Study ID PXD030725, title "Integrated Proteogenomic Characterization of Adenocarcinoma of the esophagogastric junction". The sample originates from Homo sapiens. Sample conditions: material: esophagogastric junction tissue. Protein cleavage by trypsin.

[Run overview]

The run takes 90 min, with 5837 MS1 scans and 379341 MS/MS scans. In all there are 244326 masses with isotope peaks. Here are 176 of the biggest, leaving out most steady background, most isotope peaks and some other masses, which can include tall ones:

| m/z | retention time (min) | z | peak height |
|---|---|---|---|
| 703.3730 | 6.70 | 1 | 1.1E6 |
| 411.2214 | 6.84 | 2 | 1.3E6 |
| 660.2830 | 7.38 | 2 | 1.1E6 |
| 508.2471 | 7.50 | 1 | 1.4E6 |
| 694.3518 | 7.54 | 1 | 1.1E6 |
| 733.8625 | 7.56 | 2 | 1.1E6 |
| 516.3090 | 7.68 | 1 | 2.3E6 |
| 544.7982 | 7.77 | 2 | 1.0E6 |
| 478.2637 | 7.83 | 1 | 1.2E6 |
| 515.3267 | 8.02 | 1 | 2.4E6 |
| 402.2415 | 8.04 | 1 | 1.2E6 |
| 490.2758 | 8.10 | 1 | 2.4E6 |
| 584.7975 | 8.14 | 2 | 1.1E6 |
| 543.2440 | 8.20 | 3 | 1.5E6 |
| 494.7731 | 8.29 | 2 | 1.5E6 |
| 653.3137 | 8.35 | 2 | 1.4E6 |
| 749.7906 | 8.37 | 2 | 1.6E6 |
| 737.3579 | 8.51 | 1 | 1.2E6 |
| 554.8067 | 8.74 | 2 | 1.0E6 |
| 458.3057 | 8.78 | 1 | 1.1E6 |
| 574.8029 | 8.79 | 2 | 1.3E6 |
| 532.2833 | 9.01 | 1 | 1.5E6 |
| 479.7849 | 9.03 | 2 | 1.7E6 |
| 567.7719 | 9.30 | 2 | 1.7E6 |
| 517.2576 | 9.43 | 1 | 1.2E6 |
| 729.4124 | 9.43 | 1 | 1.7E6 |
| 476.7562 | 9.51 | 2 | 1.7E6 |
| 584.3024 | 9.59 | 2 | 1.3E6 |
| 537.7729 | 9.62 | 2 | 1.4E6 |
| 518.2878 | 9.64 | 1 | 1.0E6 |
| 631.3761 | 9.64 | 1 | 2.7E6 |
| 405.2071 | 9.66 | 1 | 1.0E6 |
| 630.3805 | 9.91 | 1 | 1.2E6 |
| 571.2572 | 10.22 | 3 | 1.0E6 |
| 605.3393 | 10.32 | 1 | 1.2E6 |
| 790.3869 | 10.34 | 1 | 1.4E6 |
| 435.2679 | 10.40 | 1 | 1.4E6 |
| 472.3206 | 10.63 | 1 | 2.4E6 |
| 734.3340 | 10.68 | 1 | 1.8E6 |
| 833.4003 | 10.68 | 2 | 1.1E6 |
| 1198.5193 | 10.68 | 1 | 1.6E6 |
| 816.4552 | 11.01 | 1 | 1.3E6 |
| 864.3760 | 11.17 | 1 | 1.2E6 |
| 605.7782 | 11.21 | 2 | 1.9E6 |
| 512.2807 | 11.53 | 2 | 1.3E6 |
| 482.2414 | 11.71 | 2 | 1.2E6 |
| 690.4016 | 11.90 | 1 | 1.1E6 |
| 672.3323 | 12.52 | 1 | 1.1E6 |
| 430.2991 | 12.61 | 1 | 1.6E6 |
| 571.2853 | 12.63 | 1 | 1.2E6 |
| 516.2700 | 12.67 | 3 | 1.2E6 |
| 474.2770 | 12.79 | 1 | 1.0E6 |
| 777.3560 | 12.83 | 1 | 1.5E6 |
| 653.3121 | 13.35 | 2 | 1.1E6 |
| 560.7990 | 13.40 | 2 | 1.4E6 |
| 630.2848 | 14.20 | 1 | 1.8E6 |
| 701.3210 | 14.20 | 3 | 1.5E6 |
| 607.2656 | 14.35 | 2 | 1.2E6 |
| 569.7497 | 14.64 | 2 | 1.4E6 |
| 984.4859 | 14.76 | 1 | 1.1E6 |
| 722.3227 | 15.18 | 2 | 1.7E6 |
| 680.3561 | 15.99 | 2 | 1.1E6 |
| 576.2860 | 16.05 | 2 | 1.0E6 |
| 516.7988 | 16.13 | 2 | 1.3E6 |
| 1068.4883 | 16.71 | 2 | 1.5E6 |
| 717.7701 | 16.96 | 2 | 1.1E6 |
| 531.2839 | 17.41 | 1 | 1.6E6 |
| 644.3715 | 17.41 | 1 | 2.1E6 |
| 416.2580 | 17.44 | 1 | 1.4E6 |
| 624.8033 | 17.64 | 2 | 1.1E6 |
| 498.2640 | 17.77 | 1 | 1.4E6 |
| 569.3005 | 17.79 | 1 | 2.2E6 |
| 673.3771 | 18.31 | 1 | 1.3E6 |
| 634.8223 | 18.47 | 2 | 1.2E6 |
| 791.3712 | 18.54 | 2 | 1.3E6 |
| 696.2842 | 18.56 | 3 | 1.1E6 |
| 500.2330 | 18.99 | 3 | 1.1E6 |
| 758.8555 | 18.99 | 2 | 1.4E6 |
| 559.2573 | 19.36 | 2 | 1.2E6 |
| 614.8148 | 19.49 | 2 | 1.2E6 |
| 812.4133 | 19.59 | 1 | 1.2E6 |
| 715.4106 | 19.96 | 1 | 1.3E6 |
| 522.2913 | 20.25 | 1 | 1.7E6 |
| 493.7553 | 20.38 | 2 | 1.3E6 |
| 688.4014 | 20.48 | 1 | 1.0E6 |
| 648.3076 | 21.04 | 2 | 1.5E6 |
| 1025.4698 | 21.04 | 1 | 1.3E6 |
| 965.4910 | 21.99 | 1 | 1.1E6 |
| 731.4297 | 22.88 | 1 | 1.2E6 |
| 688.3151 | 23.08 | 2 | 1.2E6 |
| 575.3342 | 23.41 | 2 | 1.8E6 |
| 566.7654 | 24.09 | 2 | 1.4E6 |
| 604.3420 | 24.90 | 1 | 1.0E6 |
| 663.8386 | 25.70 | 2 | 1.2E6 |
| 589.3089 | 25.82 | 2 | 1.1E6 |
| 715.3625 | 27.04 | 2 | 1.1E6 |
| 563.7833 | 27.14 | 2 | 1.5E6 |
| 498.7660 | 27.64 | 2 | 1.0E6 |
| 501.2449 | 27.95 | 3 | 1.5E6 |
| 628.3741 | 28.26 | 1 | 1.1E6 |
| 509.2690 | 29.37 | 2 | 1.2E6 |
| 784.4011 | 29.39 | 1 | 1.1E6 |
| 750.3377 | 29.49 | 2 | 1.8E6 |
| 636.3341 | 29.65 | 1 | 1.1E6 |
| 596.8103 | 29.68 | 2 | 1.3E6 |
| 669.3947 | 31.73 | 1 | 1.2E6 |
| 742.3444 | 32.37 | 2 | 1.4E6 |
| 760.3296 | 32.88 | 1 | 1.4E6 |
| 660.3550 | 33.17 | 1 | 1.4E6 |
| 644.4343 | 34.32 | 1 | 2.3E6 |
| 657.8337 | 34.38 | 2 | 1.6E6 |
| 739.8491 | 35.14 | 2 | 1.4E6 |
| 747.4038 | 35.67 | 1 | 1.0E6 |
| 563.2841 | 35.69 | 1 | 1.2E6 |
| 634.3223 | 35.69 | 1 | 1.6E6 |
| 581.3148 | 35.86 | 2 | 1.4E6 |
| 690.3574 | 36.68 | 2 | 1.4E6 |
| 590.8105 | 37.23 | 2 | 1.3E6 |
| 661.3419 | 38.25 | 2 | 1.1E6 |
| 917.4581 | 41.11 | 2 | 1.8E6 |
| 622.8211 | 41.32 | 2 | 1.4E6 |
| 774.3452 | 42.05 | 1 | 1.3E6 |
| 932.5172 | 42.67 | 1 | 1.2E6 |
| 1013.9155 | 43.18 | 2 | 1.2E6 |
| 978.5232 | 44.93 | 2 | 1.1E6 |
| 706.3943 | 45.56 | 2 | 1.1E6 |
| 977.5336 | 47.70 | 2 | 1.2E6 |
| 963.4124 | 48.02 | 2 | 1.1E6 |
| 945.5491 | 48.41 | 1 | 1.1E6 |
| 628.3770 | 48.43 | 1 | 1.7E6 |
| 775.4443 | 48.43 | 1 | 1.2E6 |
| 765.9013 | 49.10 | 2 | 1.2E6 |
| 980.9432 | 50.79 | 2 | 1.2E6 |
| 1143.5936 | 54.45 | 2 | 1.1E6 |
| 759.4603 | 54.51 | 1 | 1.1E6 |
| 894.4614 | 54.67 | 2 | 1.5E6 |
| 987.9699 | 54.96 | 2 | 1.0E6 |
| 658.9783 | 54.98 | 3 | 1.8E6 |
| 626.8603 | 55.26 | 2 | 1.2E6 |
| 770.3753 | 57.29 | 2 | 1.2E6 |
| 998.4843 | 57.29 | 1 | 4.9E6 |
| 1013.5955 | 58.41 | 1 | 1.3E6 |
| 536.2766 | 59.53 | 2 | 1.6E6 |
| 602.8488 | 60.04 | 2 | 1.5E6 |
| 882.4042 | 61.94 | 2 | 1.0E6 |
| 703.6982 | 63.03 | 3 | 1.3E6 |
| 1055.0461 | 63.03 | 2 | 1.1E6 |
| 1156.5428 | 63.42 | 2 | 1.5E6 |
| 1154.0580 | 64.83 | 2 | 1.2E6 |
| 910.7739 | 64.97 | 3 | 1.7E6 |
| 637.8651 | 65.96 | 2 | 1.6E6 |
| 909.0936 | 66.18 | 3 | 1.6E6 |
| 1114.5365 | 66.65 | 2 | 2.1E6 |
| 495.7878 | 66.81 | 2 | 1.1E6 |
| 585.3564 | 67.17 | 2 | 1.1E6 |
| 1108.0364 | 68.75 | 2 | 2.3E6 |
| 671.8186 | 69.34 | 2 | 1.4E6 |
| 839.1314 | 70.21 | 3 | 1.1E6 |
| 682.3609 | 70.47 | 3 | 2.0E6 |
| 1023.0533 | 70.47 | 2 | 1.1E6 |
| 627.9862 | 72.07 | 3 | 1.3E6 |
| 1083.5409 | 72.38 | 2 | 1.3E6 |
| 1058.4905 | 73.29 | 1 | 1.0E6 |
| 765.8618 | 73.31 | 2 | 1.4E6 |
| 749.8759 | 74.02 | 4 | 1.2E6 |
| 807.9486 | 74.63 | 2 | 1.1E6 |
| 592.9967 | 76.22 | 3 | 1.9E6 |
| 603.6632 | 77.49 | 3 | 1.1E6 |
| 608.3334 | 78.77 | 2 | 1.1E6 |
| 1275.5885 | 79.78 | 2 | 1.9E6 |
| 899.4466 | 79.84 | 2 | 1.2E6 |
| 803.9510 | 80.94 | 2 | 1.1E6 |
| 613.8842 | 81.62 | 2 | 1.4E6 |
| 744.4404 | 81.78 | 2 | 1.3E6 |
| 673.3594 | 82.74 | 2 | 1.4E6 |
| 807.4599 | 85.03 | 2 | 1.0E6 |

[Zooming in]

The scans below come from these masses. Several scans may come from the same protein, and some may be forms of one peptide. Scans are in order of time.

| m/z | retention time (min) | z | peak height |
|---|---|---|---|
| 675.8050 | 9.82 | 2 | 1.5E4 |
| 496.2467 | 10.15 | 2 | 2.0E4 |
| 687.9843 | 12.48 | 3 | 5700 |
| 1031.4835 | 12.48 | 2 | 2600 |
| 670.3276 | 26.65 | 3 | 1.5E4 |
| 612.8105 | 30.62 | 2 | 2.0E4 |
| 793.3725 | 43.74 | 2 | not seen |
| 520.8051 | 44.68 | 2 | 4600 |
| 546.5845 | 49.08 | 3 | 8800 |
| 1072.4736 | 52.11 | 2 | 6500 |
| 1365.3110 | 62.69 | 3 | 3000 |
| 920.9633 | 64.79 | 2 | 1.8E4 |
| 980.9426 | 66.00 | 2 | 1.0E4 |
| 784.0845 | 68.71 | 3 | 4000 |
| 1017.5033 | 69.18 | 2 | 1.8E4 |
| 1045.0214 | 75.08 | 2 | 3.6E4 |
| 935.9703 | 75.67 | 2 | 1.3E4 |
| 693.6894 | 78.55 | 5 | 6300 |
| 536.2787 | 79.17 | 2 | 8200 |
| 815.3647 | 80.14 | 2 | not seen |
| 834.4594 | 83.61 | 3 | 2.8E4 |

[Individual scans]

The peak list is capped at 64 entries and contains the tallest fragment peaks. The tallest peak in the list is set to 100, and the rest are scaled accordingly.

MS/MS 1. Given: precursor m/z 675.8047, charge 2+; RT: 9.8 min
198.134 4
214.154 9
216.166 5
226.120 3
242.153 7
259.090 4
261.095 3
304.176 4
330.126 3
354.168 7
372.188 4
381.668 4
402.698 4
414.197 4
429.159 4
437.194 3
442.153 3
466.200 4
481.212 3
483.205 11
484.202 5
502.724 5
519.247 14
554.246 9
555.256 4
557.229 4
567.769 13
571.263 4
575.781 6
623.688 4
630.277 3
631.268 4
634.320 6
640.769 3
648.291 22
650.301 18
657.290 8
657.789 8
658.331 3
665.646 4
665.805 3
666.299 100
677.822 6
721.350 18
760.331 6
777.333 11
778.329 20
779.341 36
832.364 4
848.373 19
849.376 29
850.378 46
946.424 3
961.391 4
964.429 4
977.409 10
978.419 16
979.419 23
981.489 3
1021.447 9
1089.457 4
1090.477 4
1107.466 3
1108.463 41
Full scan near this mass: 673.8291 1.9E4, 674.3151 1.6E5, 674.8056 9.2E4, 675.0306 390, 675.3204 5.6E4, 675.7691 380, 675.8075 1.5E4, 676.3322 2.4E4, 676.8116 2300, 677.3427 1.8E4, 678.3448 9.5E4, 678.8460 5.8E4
Interpretation: SELGNQ(+0.98)SPSTSSR [95%]
Ions assigned:
| m/z | ion |
|---|---|
| 850.378 | y8 |
| 721.350 | y7 |
| 519.247 | y5-H2O |
| 567.769 | y11++ |
| 1021.447 | y10 |
| 634.320 | y6 |
| 502.724 | y10-NH3++ |
| 484.202 | b5-NH3 |
| 964.429 | y9 |
| 414.197 | int. ELGN |
| 832.364 | y8-H2O |
| 1089.457 | b11 |
| 630.277 | b6 |
| 946.424 | y9-H2O |

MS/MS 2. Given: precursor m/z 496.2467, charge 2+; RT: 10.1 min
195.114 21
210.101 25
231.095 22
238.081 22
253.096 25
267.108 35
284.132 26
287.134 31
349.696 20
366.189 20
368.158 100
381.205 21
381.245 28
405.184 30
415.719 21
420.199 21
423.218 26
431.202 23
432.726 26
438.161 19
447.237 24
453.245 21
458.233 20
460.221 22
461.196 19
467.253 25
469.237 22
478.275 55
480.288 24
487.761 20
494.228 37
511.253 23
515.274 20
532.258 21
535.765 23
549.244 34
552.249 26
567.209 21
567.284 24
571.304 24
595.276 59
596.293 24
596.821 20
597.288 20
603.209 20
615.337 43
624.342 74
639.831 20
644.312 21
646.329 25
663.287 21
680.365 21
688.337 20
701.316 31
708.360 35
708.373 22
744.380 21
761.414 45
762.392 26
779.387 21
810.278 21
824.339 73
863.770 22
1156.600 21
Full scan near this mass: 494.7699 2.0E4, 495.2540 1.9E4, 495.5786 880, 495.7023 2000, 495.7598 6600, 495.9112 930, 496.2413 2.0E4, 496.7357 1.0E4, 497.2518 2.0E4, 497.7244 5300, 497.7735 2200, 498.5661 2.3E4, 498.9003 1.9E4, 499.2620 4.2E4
Interpretation: TEHINIHQ [98%]
Ions assigned:
| m/z | ion |
|---|---|
| 368.158 | b3 |
| 624.342 | y5 |
| 595.276 | b5 |
| 478.275 | int. HINI |
| 761.414 | y6 |
| 494.228 | y4-NH3 |
| 267.108 | y2-NH3 |
| 284.132 | y2 |
| 423.218 | b7++ |
| 567.284 | a5 |
| 511.253 | y4 |
| 708.373 | b6 |
| 231.095 | b2 |
| 744.380 | y6-NH3 |
| 381.205 | y6++ |
| 680.365 | a6 |

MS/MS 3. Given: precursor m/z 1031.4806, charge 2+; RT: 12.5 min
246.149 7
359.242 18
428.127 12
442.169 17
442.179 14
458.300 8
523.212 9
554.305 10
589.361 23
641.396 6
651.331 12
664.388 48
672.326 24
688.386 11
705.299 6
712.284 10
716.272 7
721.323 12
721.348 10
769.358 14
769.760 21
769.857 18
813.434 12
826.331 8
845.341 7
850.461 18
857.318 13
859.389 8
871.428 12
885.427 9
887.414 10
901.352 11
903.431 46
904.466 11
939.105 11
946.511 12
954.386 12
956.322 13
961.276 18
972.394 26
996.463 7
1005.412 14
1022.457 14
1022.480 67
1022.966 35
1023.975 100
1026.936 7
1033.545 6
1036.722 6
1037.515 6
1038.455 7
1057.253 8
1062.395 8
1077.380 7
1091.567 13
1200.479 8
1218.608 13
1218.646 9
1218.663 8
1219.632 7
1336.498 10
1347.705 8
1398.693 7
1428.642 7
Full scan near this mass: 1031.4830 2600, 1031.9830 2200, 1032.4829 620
Interpretation: QEEAEEQGAGSPGQPAHLAR [80%]
Ions assigned:
| m/z | ion |
|---|---|
| 1022.480 | precursor-H2O++ |
| 664.388 | y6 |
| 1022.966 | precursor-NH3++ |
| 972.394 | b9 |
| 359.242 | y3 |
| 946.511 | y9 |
| 954.386 | b9-H2O |
| 901.352 | b8 |
| 1218.646 | y13 |
| 826.331 | b7-H2O |
| 716.272 | b6 |
| 1033.545 | y10 |

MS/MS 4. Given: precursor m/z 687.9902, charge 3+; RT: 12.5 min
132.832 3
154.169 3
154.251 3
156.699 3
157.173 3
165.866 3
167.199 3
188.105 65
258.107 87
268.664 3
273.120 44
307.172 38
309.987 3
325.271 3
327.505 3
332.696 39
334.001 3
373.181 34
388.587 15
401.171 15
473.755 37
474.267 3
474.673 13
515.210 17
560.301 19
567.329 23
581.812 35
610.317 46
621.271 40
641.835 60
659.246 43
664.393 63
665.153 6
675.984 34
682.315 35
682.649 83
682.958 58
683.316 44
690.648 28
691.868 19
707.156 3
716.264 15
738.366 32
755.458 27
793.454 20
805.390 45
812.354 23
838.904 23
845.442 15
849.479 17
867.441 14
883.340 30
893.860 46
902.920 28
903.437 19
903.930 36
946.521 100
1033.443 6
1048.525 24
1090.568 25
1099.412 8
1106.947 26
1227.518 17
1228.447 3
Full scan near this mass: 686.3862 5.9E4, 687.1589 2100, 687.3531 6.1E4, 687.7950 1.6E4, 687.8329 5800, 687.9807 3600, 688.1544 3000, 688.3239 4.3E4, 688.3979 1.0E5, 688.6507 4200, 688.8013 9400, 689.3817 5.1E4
Interpretation: QEEAEEQGAGSPGQPAHLAR [90%]
Ions assigned:
| m/z | ion |
|---|---|
| 946.521 | y9 |
| 258.107 | b2 |
| 682.649 | precursor-NH3+++ isotope |
| 664.393 | y6 |
| 273.120 | int. GAGS |
| 332.696 | y6++ |
| 473.755 | y9++ |
| 682.315 | precursor-NH3+++ |
| 738.366 | y15++ |
| 883.340 | b8-H2O |
| 902.920 | y18++ |
| 1090.568 | y11 |
| 567.329 | y5 |
| 849.479 | y8 |
| 716.264 | b6 |
| 1099.412 | b11-NH3 |

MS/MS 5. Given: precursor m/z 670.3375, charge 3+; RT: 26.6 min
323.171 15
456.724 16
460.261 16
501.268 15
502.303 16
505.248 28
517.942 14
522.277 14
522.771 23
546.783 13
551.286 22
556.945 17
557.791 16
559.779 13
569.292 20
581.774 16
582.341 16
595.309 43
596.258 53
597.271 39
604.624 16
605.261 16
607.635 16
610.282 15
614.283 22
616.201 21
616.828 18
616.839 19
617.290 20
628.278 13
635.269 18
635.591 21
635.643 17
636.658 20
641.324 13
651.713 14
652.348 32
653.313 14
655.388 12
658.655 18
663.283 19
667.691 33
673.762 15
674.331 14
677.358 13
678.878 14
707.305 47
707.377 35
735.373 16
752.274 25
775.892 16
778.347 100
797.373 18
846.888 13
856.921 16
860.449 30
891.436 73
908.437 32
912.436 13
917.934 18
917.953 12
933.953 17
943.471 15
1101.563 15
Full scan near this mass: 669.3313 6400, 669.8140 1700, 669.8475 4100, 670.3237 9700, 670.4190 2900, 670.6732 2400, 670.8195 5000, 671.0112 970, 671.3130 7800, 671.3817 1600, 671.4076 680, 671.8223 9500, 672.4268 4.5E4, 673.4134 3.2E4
Interpretation: GLQC(+57.02)HPSKPLLASC(+57.02)GLDR [90%]
Ions assigned:
| m/z | ion |
|---|---|
| 778.347 | y7 |
| 891.436 | y8 |
| 596.258 | b5 |
| 707.305 | y6 |
| 707.377 | y13++ |
| 908.437 | b8 |
| 860.449 | b16++ |
| 551.286 | y10++ |
| 1101.563 | y10 |
| 917.953 | b17++ |

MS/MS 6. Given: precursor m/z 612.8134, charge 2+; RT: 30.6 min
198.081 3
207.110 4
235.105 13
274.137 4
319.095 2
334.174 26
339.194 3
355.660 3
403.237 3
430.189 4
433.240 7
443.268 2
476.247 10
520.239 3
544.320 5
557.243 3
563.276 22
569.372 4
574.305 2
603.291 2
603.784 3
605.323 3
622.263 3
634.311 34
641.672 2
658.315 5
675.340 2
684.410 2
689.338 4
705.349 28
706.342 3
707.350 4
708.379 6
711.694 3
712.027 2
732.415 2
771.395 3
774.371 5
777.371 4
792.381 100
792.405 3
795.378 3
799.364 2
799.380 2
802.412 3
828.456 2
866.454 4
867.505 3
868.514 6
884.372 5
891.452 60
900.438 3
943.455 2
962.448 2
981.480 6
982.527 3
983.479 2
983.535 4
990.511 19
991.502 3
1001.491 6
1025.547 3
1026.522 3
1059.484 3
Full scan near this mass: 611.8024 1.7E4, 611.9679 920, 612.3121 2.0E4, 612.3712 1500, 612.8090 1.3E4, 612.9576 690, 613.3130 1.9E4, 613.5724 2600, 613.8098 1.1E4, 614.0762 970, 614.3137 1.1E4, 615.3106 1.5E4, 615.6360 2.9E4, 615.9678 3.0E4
Interpretation: SFVVSAASATER [99%]
Ions assigned:
| m/z | ion |
|---|---|
| 792.381 | y8 |
| 891.452 | y9 |
| 634.311 | y6 |
| 705.349 | y7 |
| 334.174 | b3 |
| 563.276 | y5 |
| 990.511 | y10 |
| 235.105 | b2 |
| 476.247 | y4 |
| 433.240 | b4 |
| 774.371 | y8-H2O |
| 207.110 | a2 |
| 802.412 | b9-H2O |

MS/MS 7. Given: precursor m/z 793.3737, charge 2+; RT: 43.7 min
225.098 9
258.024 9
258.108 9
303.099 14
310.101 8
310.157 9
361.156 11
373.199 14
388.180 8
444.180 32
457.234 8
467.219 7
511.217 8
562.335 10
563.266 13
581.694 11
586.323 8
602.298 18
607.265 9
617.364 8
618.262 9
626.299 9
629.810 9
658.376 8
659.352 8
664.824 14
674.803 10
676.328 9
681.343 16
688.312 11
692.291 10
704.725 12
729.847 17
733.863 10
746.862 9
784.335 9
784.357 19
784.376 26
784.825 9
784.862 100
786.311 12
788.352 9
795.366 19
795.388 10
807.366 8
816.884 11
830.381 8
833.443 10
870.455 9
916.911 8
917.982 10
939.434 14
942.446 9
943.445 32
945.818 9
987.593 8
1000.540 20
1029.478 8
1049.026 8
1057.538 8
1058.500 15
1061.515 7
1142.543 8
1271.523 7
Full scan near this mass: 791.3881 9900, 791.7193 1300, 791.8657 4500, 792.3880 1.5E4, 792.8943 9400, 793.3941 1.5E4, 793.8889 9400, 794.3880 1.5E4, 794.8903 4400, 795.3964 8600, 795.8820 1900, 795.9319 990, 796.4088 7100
Interpretation: QEWISHIEEC(+57.02)VR [99%]
Ions assigned:
| m/z | ion |
|---|---|
| 784.862 | precursor-NH3++ |
| 444.180 | b3 |
| 784.376 | precursor-H2O++ |
| 664.824 | y10++ |
| 563.266 | y4 |
| 692.291 | y5 |
| 942.446 | y7 |
| 788.352 | y6-NH3 |
| 258.108 | b2 |
| 626.299 | b5-H2O |
| 1029.478 | y8 |
| 1142.543 | y9 |

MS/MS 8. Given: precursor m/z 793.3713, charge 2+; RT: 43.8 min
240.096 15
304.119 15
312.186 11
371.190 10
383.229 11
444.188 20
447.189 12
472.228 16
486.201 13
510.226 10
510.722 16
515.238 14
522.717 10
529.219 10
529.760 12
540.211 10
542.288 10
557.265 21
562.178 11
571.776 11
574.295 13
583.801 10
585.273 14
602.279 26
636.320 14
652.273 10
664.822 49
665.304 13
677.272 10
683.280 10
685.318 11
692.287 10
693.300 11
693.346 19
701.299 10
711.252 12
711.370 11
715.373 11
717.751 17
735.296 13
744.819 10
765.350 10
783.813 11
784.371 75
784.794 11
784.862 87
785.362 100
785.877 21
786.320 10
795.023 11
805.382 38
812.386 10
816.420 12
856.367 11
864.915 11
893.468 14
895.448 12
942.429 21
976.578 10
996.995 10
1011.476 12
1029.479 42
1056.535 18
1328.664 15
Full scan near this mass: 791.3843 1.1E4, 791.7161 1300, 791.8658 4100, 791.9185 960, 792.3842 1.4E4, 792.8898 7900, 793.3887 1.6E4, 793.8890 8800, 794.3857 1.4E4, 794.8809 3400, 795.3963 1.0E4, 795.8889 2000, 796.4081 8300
The same precursor as scan 7 and at about the same time. Recurring here: that scan's b3, y5, y7, y8 and y10++.
Interpretation: QEWISHIEEC(+57.02)VR [90%]
Ions assigned:
| m/z | ion |
|---|---|
| 785.362 | precursor-NH3++ isotope |
| 784.862 | precursor-NH3++ |
| 784.371 | precursor-H2O++ |
| 664.822 | y10++ |
| 1029.479 | y8 |
| 805.382 | y6 |
| 557.265 | b4 |
| 942.429 | y7 |
| 444.188 | b3 |
| 1328.664 | y10 |
| 240.096 | b2-H2O |
| 515.238 | y8++ |
| 1011.476 | y8-H2O |
| 571.776 | y9++ |
| 692.287 | y5 |

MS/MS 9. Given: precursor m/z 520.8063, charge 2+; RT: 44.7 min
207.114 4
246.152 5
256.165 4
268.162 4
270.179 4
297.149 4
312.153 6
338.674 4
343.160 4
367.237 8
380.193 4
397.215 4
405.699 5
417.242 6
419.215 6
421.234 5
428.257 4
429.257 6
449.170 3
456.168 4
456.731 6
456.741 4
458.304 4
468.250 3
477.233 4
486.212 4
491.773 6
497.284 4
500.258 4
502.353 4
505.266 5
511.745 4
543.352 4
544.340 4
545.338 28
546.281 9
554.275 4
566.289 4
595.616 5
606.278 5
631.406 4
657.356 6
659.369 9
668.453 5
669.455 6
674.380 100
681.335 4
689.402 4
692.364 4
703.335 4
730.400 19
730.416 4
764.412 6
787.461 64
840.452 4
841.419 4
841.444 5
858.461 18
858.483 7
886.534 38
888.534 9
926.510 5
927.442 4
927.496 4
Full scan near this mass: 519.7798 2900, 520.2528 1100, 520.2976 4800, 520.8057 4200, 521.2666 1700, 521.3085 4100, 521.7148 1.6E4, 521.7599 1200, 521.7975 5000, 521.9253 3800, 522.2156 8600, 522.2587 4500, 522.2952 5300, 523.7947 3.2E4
Interpretation: GPVLESIVAR [99%]
Ions assigned:
| m/z | ion |
|---|---|
| 674.380 | y6 |
| 787.461 | y7 |
| 886.534 | y8 |
| 545.338 | y5 |
| 367.237 | b4 |
| 657.356 | y6-NH3 |
| 246.152 | y2 |
| 458.304 | y4 |
Probable co-eluting peptide: ALQALEELR (2+), giving y3 417.242, y4 546.281, y5 659.369, y7 858.461

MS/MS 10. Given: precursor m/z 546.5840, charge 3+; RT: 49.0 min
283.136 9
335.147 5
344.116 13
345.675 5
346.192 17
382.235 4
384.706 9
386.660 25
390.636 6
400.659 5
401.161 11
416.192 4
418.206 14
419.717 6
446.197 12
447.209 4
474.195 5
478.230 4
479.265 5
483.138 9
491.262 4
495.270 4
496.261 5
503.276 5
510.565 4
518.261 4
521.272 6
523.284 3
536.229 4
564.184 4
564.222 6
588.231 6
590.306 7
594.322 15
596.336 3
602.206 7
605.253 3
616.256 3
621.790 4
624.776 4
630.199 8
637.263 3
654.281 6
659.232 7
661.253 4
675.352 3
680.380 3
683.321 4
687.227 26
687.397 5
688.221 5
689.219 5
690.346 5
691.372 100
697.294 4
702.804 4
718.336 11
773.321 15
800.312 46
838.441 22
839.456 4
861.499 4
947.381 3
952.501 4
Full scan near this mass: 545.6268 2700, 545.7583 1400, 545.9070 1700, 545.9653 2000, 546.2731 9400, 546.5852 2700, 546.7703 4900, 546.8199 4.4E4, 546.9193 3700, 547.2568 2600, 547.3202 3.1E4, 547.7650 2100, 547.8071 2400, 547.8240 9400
Interpretation: C(+47.98)HGHFGLFPANYVK [85%]
Ions assigned:
| m/z | ion |
|---|---|
| 691.372 | y6 |
| 800.312 | b7 |
| 687.227 | b6 |
| 838.441 | y7 |
| 346.192 | y6++ |
| 594.322 | y5 |
| 344.116 | b6++ |
| 483.138 | b4 |
| 630.199 | b5 |
| 659.232 | a6 |
| 400.659 | b7++ |
| 496.261 | y9-NH3++ |
| 474.195 | b8++ |
| 947.381 | b8 |
| 523.284 | y4 |
| 675.352 | y12++ |

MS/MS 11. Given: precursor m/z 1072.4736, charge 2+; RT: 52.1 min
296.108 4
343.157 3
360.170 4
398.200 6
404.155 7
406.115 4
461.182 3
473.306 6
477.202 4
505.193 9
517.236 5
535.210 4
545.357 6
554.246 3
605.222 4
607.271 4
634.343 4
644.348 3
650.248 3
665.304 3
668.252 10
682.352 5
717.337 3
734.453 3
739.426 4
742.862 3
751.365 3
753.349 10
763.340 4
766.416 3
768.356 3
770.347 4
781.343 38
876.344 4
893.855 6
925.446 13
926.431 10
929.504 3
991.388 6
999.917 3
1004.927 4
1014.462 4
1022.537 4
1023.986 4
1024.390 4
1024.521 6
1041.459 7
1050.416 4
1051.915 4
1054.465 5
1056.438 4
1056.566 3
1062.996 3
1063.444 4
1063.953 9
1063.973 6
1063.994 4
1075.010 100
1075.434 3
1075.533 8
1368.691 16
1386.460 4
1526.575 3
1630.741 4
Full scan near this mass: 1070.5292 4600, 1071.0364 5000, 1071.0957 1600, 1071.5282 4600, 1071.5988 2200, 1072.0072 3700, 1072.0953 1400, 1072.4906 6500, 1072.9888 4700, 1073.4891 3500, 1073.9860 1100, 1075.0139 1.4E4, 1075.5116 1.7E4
Interpretation: M(+15.99)QQLNNMDEVC(+57.02)YENVLK [90%]
Ions assigned:
| m/z | ion |
|---|---|
| 925.446 | y7 |
| 926.431 | y15-NH3++ |
| 1063.953 | precursor-H2O++ isotope |
| 404.155 | b3 |
| 473.306 | y4 |
| 1024.521 | y8 |
| 1063.973 | precursor-NH3++ |
| 991.388 | b8 |
| 517.236 | b4 |
| 1056.438 | b9-CH4SO |
| 1063.444 | precursor-H2O++ |

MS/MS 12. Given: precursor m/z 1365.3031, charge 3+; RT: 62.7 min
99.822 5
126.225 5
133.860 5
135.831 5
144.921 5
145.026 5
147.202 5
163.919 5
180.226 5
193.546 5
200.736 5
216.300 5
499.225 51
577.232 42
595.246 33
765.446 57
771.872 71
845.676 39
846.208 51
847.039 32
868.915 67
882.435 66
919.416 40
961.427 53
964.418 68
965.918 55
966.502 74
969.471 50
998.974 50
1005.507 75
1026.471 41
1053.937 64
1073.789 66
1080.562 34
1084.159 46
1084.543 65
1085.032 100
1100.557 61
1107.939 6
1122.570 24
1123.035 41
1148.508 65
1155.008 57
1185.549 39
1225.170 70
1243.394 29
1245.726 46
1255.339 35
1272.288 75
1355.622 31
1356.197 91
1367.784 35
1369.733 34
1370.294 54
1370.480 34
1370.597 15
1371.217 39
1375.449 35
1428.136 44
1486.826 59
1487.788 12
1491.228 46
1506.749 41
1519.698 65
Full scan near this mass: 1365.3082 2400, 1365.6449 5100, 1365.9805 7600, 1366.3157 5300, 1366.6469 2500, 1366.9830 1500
Interpretation: none found

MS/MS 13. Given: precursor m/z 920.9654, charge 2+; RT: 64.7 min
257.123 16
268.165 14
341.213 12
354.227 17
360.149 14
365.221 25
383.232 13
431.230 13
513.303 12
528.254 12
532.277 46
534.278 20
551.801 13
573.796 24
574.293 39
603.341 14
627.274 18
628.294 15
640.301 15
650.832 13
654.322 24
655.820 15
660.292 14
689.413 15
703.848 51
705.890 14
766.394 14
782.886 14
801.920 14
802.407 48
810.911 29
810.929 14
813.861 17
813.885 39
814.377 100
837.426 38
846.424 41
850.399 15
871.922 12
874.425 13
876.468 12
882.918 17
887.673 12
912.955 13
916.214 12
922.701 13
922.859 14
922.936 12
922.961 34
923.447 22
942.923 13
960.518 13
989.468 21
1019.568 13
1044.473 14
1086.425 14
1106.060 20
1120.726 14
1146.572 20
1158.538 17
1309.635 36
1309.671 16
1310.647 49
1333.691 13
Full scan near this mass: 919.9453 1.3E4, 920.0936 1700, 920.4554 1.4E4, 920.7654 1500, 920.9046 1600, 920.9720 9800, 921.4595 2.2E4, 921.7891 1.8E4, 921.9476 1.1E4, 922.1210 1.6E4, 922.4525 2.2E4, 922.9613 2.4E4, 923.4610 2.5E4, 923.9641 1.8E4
Interpretation: RPVLETTYGEYPLTAM [65%]
Ions assigned:
| m/z | ion |
|---|---|
| 703.848 | b12++ |
| 1310.647 | b11 isotope |
| 802.407 | b14-NH3++ |
| 532.277 | y5 |
| 846.424 | b15++ |
| 837.426 | b15-H2O++ |
| 1309.635 | b11 |
| 810.911 | b14++ |
| 573.796 | b10++ |
| 1146.572 | b10 |
| 1044.473 | y9 |
| 801.920 | b14-H2O++ |
| 960.518 | b8 |

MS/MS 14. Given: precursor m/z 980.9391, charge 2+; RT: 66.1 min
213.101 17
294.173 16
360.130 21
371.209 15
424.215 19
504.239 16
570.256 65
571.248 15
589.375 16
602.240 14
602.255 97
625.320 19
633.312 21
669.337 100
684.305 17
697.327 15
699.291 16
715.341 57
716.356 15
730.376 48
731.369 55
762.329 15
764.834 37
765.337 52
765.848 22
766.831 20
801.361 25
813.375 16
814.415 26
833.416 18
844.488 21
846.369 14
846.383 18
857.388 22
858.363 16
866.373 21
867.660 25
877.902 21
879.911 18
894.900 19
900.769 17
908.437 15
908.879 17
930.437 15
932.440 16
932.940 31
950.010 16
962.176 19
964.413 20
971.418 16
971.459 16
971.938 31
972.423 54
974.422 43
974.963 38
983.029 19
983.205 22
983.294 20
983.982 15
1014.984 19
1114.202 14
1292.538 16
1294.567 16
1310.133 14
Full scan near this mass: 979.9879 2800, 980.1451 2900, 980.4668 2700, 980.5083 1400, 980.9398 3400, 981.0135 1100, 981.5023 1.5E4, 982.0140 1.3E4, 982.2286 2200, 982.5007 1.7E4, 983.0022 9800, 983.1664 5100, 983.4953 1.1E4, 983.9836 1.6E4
Interpretation: GDFIHVMDNSDPNWWK [90%]
Ions assigned:
| m/z | ion |
|---|---|
| 669.337 | b6 |
| 570.256 | b5 |
| 972.423 | precursor-NH3++ |
| 765.337 | y12++ isotope |
| 730.376 | y5 |
| 764.834 | y12++ |
| 971.938 | precursor-H2O++ |
| 633.312 | y4 |
| 894.900 | y14++ |
| 1292.538 | y10 |
| 932.440 | y7 |

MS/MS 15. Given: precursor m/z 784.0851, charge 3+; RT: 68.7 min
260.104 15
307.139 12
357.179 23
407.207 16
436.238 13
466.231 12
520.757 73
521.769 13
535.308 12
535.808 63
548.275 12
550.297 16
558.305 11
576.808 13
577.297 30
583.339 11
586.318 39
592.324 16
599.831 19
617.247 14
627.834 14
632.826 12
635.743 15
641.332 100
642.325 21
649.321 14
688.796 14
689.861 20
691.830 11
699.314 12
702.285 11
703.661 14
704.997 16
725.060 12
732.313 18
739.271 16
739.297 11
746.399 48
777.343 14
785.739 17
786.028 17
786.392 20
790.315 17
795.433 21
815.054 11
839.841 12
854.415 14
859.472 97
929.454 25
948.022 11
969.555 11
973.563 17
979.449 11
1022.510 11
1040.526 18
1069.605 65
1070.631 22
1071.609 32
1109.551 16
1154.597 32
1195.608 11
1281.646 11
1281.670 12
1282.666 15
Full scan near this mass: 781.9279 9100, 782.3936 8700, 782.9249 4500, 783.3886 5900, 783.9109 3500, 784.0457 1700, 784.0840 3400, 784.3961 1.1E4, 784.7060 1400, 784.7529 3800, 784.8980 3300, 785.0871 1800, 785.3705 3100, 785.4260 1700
Interpretation: HPPHTELLDLQPLPITALGC(+57.02)K [90%]
Ions assigned:
| m/z | ion |
|---|---|
| 641.332 | b11++ |
| 859.472 | y8 |
| 520.757 | b9++ |
| 1069.605 | y10 |
| 746.399 | b13++ |
| 577.297 | b10++ |
| 357.179 | int. DLQ |
| 689.861 | b12++ |
| 1040.526 | b9 |
| 1282.666 | b11 isotope |
| 649.321 | y6 |
| 1281.670 | b11 |
| 699.314 | b6 |
| 632.826 | b11-NH3++ |
| 307.139 | y2 |
| 535.308 | y10++ |
| 1022.510 | b9-H2O |

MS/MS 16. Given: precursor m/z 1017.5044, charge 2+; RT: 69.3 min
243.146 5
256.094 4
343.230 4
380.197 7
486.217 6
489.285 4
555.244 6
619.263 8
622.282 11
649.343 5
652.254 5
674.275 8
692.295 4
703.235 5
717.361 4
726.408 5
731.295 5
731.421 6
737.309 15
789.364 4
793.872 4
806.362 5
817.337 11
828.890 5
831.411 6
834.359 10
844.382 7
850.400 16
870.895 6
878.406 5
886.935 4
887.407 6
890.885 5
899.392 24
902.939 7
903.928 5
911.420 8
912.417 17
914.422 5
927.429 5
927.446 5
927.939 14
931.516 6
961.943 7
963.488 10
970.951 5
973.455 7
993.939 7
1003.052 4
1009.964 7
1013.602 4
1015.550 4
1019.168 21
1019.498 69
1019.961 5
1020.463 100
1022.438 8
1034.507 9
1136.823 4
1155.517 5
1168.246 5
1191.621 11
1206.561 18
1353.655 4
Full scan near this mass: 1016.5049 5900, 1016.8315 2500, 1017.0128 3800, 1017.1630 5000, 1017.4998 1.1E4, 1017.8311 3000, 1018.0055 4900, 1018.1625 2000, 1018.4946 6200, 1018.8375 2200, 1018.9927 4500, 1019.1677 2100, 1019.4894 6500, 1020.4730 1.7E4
Interpretation: LVC(+57.02)GDEGLGAMAEVGTIVDK [90%]
Ions assigned:
| m/z | ion |
|---|---|
| 911.420 | y18++ |
| 674.275 | b6 |
| 844.382 | b8 |
| 731.421 | y7 |
| 831.411 | y17++ |
| 931.516 | y9 |
| 731.295 | b7 |
| 793.872 | y16-H2O++ |

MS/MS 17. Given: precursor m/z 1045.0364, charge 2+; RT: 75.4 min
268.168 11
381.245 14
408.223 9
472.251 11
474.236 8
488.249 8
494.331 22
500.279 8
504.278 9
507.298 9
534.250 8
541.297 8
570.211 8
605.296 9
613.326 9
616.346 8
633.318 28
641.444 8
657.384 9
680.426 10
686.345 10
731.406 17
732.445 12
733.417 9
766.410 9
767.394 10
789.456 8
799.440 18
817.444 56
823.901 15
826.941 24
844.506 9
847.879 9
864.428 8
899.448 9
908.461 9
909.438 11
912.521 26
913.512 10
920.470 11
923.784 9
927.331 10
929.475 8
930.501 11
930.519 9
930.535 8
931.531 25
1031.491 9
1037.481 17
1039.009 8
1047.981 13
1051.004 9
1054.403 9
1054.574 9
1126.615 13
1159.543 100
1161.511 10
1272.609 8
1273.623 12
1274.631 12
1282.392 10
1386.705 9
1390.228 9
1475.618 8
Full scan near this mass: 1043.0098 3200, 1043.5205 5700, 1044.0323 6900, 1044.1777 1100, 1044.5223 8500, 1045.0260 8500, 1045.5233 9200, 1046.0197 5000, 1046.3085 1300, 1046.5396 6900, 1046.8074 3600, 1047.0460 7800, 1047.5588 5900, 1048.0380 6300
Interpretation: VSSYPVALIPGQFQEYYK [90%]
Ions assigned:
| m/z | ion |
|---|---|
| 1159.543 | y9 |
| 817.444 | b8 |
| 633.318 | b6 |
| 912.521 | b9-H2O |
| 826.941 | y14++ |
| 494.331 | int. PVALI |
| 799.440 | b8-H2O |
| 381.245 | int. PVAL |
| 1273.623 | y10 isotope |
| 1274.631 | y10 2nd isotope |
| 686.345 | b7-H2O |
| 908.461 | y15++ |
| 899.448 | y15-H2O++ |
| 930.535 | b9 |
| 1272.609 | y10 |
| 534.250 | b5 |

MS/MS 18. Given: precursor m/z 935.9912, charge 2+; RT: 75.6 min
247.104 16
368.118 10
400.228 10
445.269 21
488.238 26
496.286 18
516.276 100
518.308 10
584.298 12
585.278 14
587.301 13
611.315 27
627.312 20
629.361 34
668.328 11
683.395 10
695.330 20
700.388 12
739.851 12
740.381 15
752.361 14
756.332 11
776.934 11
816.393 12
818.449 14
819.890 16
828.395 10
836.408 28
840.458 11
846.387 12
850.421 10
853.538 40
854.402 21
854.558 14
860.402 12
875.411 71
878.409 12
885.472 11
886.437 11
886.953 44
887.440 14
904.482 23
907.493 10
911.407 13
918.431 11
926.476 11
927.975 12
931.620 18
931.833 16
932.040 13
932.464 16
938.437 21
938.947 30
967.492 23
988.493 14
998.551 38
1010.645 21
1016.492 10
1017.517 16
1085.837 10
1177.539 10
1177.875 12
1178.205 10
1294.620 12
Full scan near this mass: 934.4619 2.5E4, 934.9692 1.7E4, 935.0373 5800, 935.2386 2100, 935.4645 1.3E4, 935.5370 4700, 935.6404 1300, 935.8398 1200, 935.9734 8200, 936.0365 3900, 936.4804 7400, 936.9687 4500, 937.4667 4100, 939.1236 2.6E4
Interpretation: VPIWDQDIQFLPGSQK [90%]
Ions assigned:
| m/z | ion |
|---|---|
| 516.276 | y5 |
| 629.361 | y6 |
| 611.315 | b5 |
| 904.482 | y8 |
| 967.492 | b8 |
| 854.402 | b7 |
| 496.286 | b4 |
| 886.437 | y15++ |

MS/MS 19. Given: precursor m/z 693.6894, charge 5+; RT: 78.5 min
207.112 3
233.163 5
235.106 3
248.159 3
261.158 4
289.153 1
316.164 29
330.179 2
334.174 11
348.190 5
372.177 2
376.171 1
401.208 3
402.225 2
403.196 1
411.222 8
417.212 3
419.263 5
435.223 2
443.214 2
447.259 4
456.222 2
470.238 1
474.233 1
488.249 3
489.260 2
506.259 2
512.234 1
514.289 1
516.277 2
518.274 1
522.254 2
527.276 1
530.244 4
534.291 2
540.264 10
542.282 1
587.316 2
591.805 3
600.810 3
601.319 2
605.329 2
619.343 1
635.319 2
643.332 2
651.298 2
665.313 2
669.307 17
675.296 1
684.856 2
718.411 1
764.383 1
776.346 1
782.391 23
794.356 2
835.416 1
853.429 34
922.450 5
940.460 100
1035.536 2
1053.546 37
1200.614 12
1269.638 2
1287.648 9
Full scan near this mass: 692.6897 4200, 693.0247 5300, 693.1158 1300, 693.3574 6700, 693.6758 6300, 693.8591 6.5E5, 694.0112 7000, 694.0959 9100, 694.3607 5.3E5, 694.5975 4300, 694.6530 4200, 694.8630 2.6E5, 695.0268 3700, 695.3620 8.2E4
Interpretation: AESLIHC(+57.02)SQC(+57.02)ENSGHPSC(+57.02)LDMTMELVSMIK [60%]
Ions assigned:
| m/z | ion |
|---|---|
| 591.805 | y10++ |
| 401.208 | b4 |
| 514.289 | b5 |
Probable co-eluting peptide: VSFLSALEEYTK (2+), giving y2 248.159, b3 334.174, y3 411.222, b4 447.259, b5 534.291, y4 540.264, b6 605.329, y5 669.307, b7 718.411, y6 782.391, y7 853.429, y8 940.460, y9 1053.546, y10 1200.614, y11 1287.648

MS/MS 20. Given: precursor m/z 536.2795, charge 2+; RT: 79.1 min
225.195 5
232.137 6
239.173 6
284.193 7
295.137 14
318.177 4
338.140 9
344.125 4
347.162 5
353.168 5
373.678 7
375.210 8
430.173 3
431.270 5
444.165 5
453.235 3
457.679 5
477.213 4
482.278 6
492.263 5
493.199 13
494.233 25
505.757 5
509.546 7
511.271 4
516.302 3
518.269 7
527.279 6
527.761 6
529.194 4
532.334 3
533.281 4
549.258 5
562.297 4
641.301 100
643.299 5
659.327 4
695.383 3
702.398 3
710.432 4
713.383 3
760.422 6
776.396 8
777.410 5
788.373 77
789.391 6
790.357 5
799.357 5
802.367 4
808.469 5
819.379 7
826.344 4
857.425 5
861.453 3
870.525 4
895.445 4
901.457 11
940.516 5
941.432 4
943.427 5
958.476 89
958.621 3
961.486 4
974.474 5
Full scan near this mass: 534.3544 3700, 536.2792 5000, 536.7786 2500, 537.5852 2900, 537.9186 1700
Interpretation: IGLFFFDGR [99%]
Ions assigned:
| m/z | ion |
|---|---|
| 641.301 | y5 |
| 958.476 | y8 |
| 788.373 | y6 |
| 494.233 | y4 |
| 901.457 | y7 |
| 284.193 | b3 |
| 527.279 | precursor-H2O++ |
| 527.761 | precursor-NH3++ |
| 232.137 | y2 |
| 431.270 | b4 |
| 347.162 | y3 |
| 477.213 | y4-NH3 |
| 941.432 | y8-NH3 |

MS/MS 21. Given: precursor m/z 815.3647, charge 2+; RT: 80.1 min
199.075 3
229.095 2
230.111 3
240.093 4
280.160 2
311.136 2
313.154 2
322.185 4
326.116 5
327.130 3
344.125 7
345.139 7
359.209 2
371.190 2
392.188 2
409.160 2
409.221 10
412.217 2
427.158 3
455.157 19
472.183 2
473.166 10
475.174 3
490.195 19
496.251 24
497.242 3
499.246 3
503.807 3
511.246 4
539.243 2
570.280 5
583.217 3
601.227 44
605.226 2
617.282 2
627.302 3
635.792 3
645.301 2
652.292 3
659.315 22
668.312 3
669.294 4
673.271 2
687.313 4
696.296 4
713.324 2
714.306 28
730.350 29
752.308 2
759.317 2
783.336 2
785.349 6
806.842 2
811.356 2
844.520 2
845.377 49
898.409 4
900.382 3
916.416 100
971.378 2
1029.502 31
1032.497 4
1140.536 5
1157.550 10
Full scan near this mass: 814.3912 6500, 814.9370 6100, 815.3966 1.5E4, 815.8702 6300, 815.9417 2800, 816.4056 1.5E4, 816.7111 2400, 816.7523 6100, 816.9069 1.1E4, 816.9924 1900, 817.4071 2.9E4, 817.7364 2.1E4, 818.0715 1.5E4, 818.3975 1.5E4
Interpretation: unidentified

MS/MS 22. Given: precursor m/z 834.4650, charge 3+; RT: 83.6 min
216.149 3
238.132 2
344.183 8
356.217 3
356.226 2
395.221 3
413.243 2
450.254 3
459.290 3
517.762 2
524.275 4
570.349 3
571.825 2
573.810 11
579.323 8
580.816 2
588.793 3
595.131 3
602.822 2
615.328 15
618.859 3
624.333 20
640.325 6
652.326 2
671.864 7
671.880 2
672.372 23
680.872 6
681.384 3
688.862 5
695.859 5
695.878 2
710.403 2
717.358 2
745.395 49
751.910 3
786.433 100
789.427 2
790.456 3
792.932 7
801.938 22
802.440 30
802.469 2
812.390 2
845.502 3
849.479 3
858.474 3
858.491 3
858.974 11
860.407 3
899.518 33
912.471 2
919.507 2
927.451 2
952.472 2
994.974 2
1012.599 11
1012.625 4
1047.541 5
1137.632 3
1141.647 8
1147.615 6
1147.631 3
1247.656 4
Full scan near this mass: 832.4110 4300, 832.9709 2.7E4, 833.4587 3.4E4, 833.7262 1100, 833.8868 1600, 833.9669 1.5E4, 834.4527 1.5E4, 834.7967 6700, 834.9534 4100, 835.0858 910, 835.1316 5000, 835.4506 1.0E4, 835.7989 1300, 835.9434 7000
Interpretation: SQHIIPLEEVTLELLPETLQAK [90%]
Ions assigned:
| m/z | ion |
|---|---|
| 786.433 | y7 |
| 745.395 | b13++ |
| 899.518 | y8 |
| 802.440 | b14++ isotope |
| 801.938 | b14++ |
| 624.333 | b11++ |
| 615.328 | b11-H2O++ |
| 1012.599 | y9 |
| 573.810 | b10++ |
| 1141.647 | y10 |
| 579.323 | b5 |
| 792.932 | b14-H2O++ |
| 680.872 | b12++ |
| 640.325 | int. PETLQA |
| 1047.541 | b9 |
| 524.275 | b9++ |
| 1247.656 | b11 |
| 849.479 | b15-H2O++ |
| 459.290 | y4 |
| 618.859 | y11-H2O++ |
| 356.217 | int. LEL |

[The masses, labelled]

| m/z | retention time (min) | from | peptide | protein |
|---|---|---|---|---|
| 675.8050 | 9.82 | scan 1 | SELGNQ(+0.98)SPSTSSR | TOR1AIP1 |
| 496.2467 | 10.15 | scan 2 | TEHINIHQ | HCLS1 |
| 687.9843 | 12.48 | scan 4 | QEEAEEQGAGSPGQPAHLAR | PLEKHF1 |
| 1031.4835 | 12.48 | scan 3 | QEEAEEQGAGSPGQPAHLAR (uncertain) | PLEKHF1, if the peptide is right |
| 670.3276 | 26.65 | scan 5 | GLQC(+57.02)HPSKPLLASC(+57.02)GLDR | WDR74 |
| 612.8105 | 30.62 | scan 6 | SFVVSAASATER | PLEKHF1 |
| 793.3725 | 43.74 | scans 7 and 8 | QEWISHIEEC(+57.02)VR | PLEKHF1 |
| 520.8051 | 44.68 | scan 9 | GPVLESIVAR | ASCC3 |
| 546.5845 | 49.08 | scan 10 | C(+47.98)HGHFGLFPANYVK | HCLS1 |
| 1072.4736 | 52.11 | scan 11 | M(+15.99)QQLNNMDEVC(+57.02)YENVLK | ASCC3 |
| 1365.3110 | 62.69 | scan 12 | no label | - |
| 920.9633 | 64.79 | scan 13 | RPVLETTYGEYPLTAM (uncertain) | WDR74, if the peptide is right |
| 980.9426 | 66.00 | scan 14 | GDFIHVMDNSDPNWWK | GRB2 |
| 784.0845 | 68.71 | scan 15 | HPPHTELLDLQPLPITALGC(+57.02)K | ASCC3 |
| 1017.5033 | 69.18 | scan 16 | LVC(+57.02)GDEGLGAMAEVGTIVDK | PPCDC |
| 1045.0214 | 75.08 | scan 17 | VSSYPVALIPGQFQEYYK | PHF10 |
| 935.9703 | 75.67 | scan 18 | VPIWDQDIQFLPGSQK | WDR74 |
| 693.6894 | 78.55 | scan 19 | AESLIHC(+57.02)SQC(+57.02)ENSGHPSC(+57.02)LDMTMELVSMIK (uncertain) | PHF10, if the peptide is right |
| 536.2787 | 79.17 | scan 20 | IGLFFFDGR | ASCC3 |
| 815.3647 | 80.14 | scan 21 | no label | - |
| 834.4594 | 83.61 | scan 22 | SQHIIPLEEVTLELLPETLQAK | PLEKHF1 |

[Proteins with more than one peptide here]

- Scans 2 and 10: 2 peptides of Hematopoietic lineage cell-specific protein (HCLS1, P14317). These scans cover residues 49-56 and 470-483 of its 486 residues.
- Scans 4, 6, 7, 8 and 22: 4 peptides of Pleckstrin homology domain-containing family F member 1 (PLEKHF1, Q96S99). These scans cover residues 76-97, 108-131 and 217-236 of its 279 residues. Scan 3 may belong here too.
- Scans 5 and 18: 2 peptides of WD repeat-containing protein 74 (WDR74, Q6RFH5). These scans cover residues 182-197 and 274-291 of its 385 residues. Scan 13 may belong here too.
- Scans 9, 11, 15 and 20: 4 peptides of Activating signal cointegrator 1 complex subunit 3 (ASCC3, Q8N3C0). These scans cover residues 621-630, 667-675, 694-710 and 1296-1316 of its 2202 residues.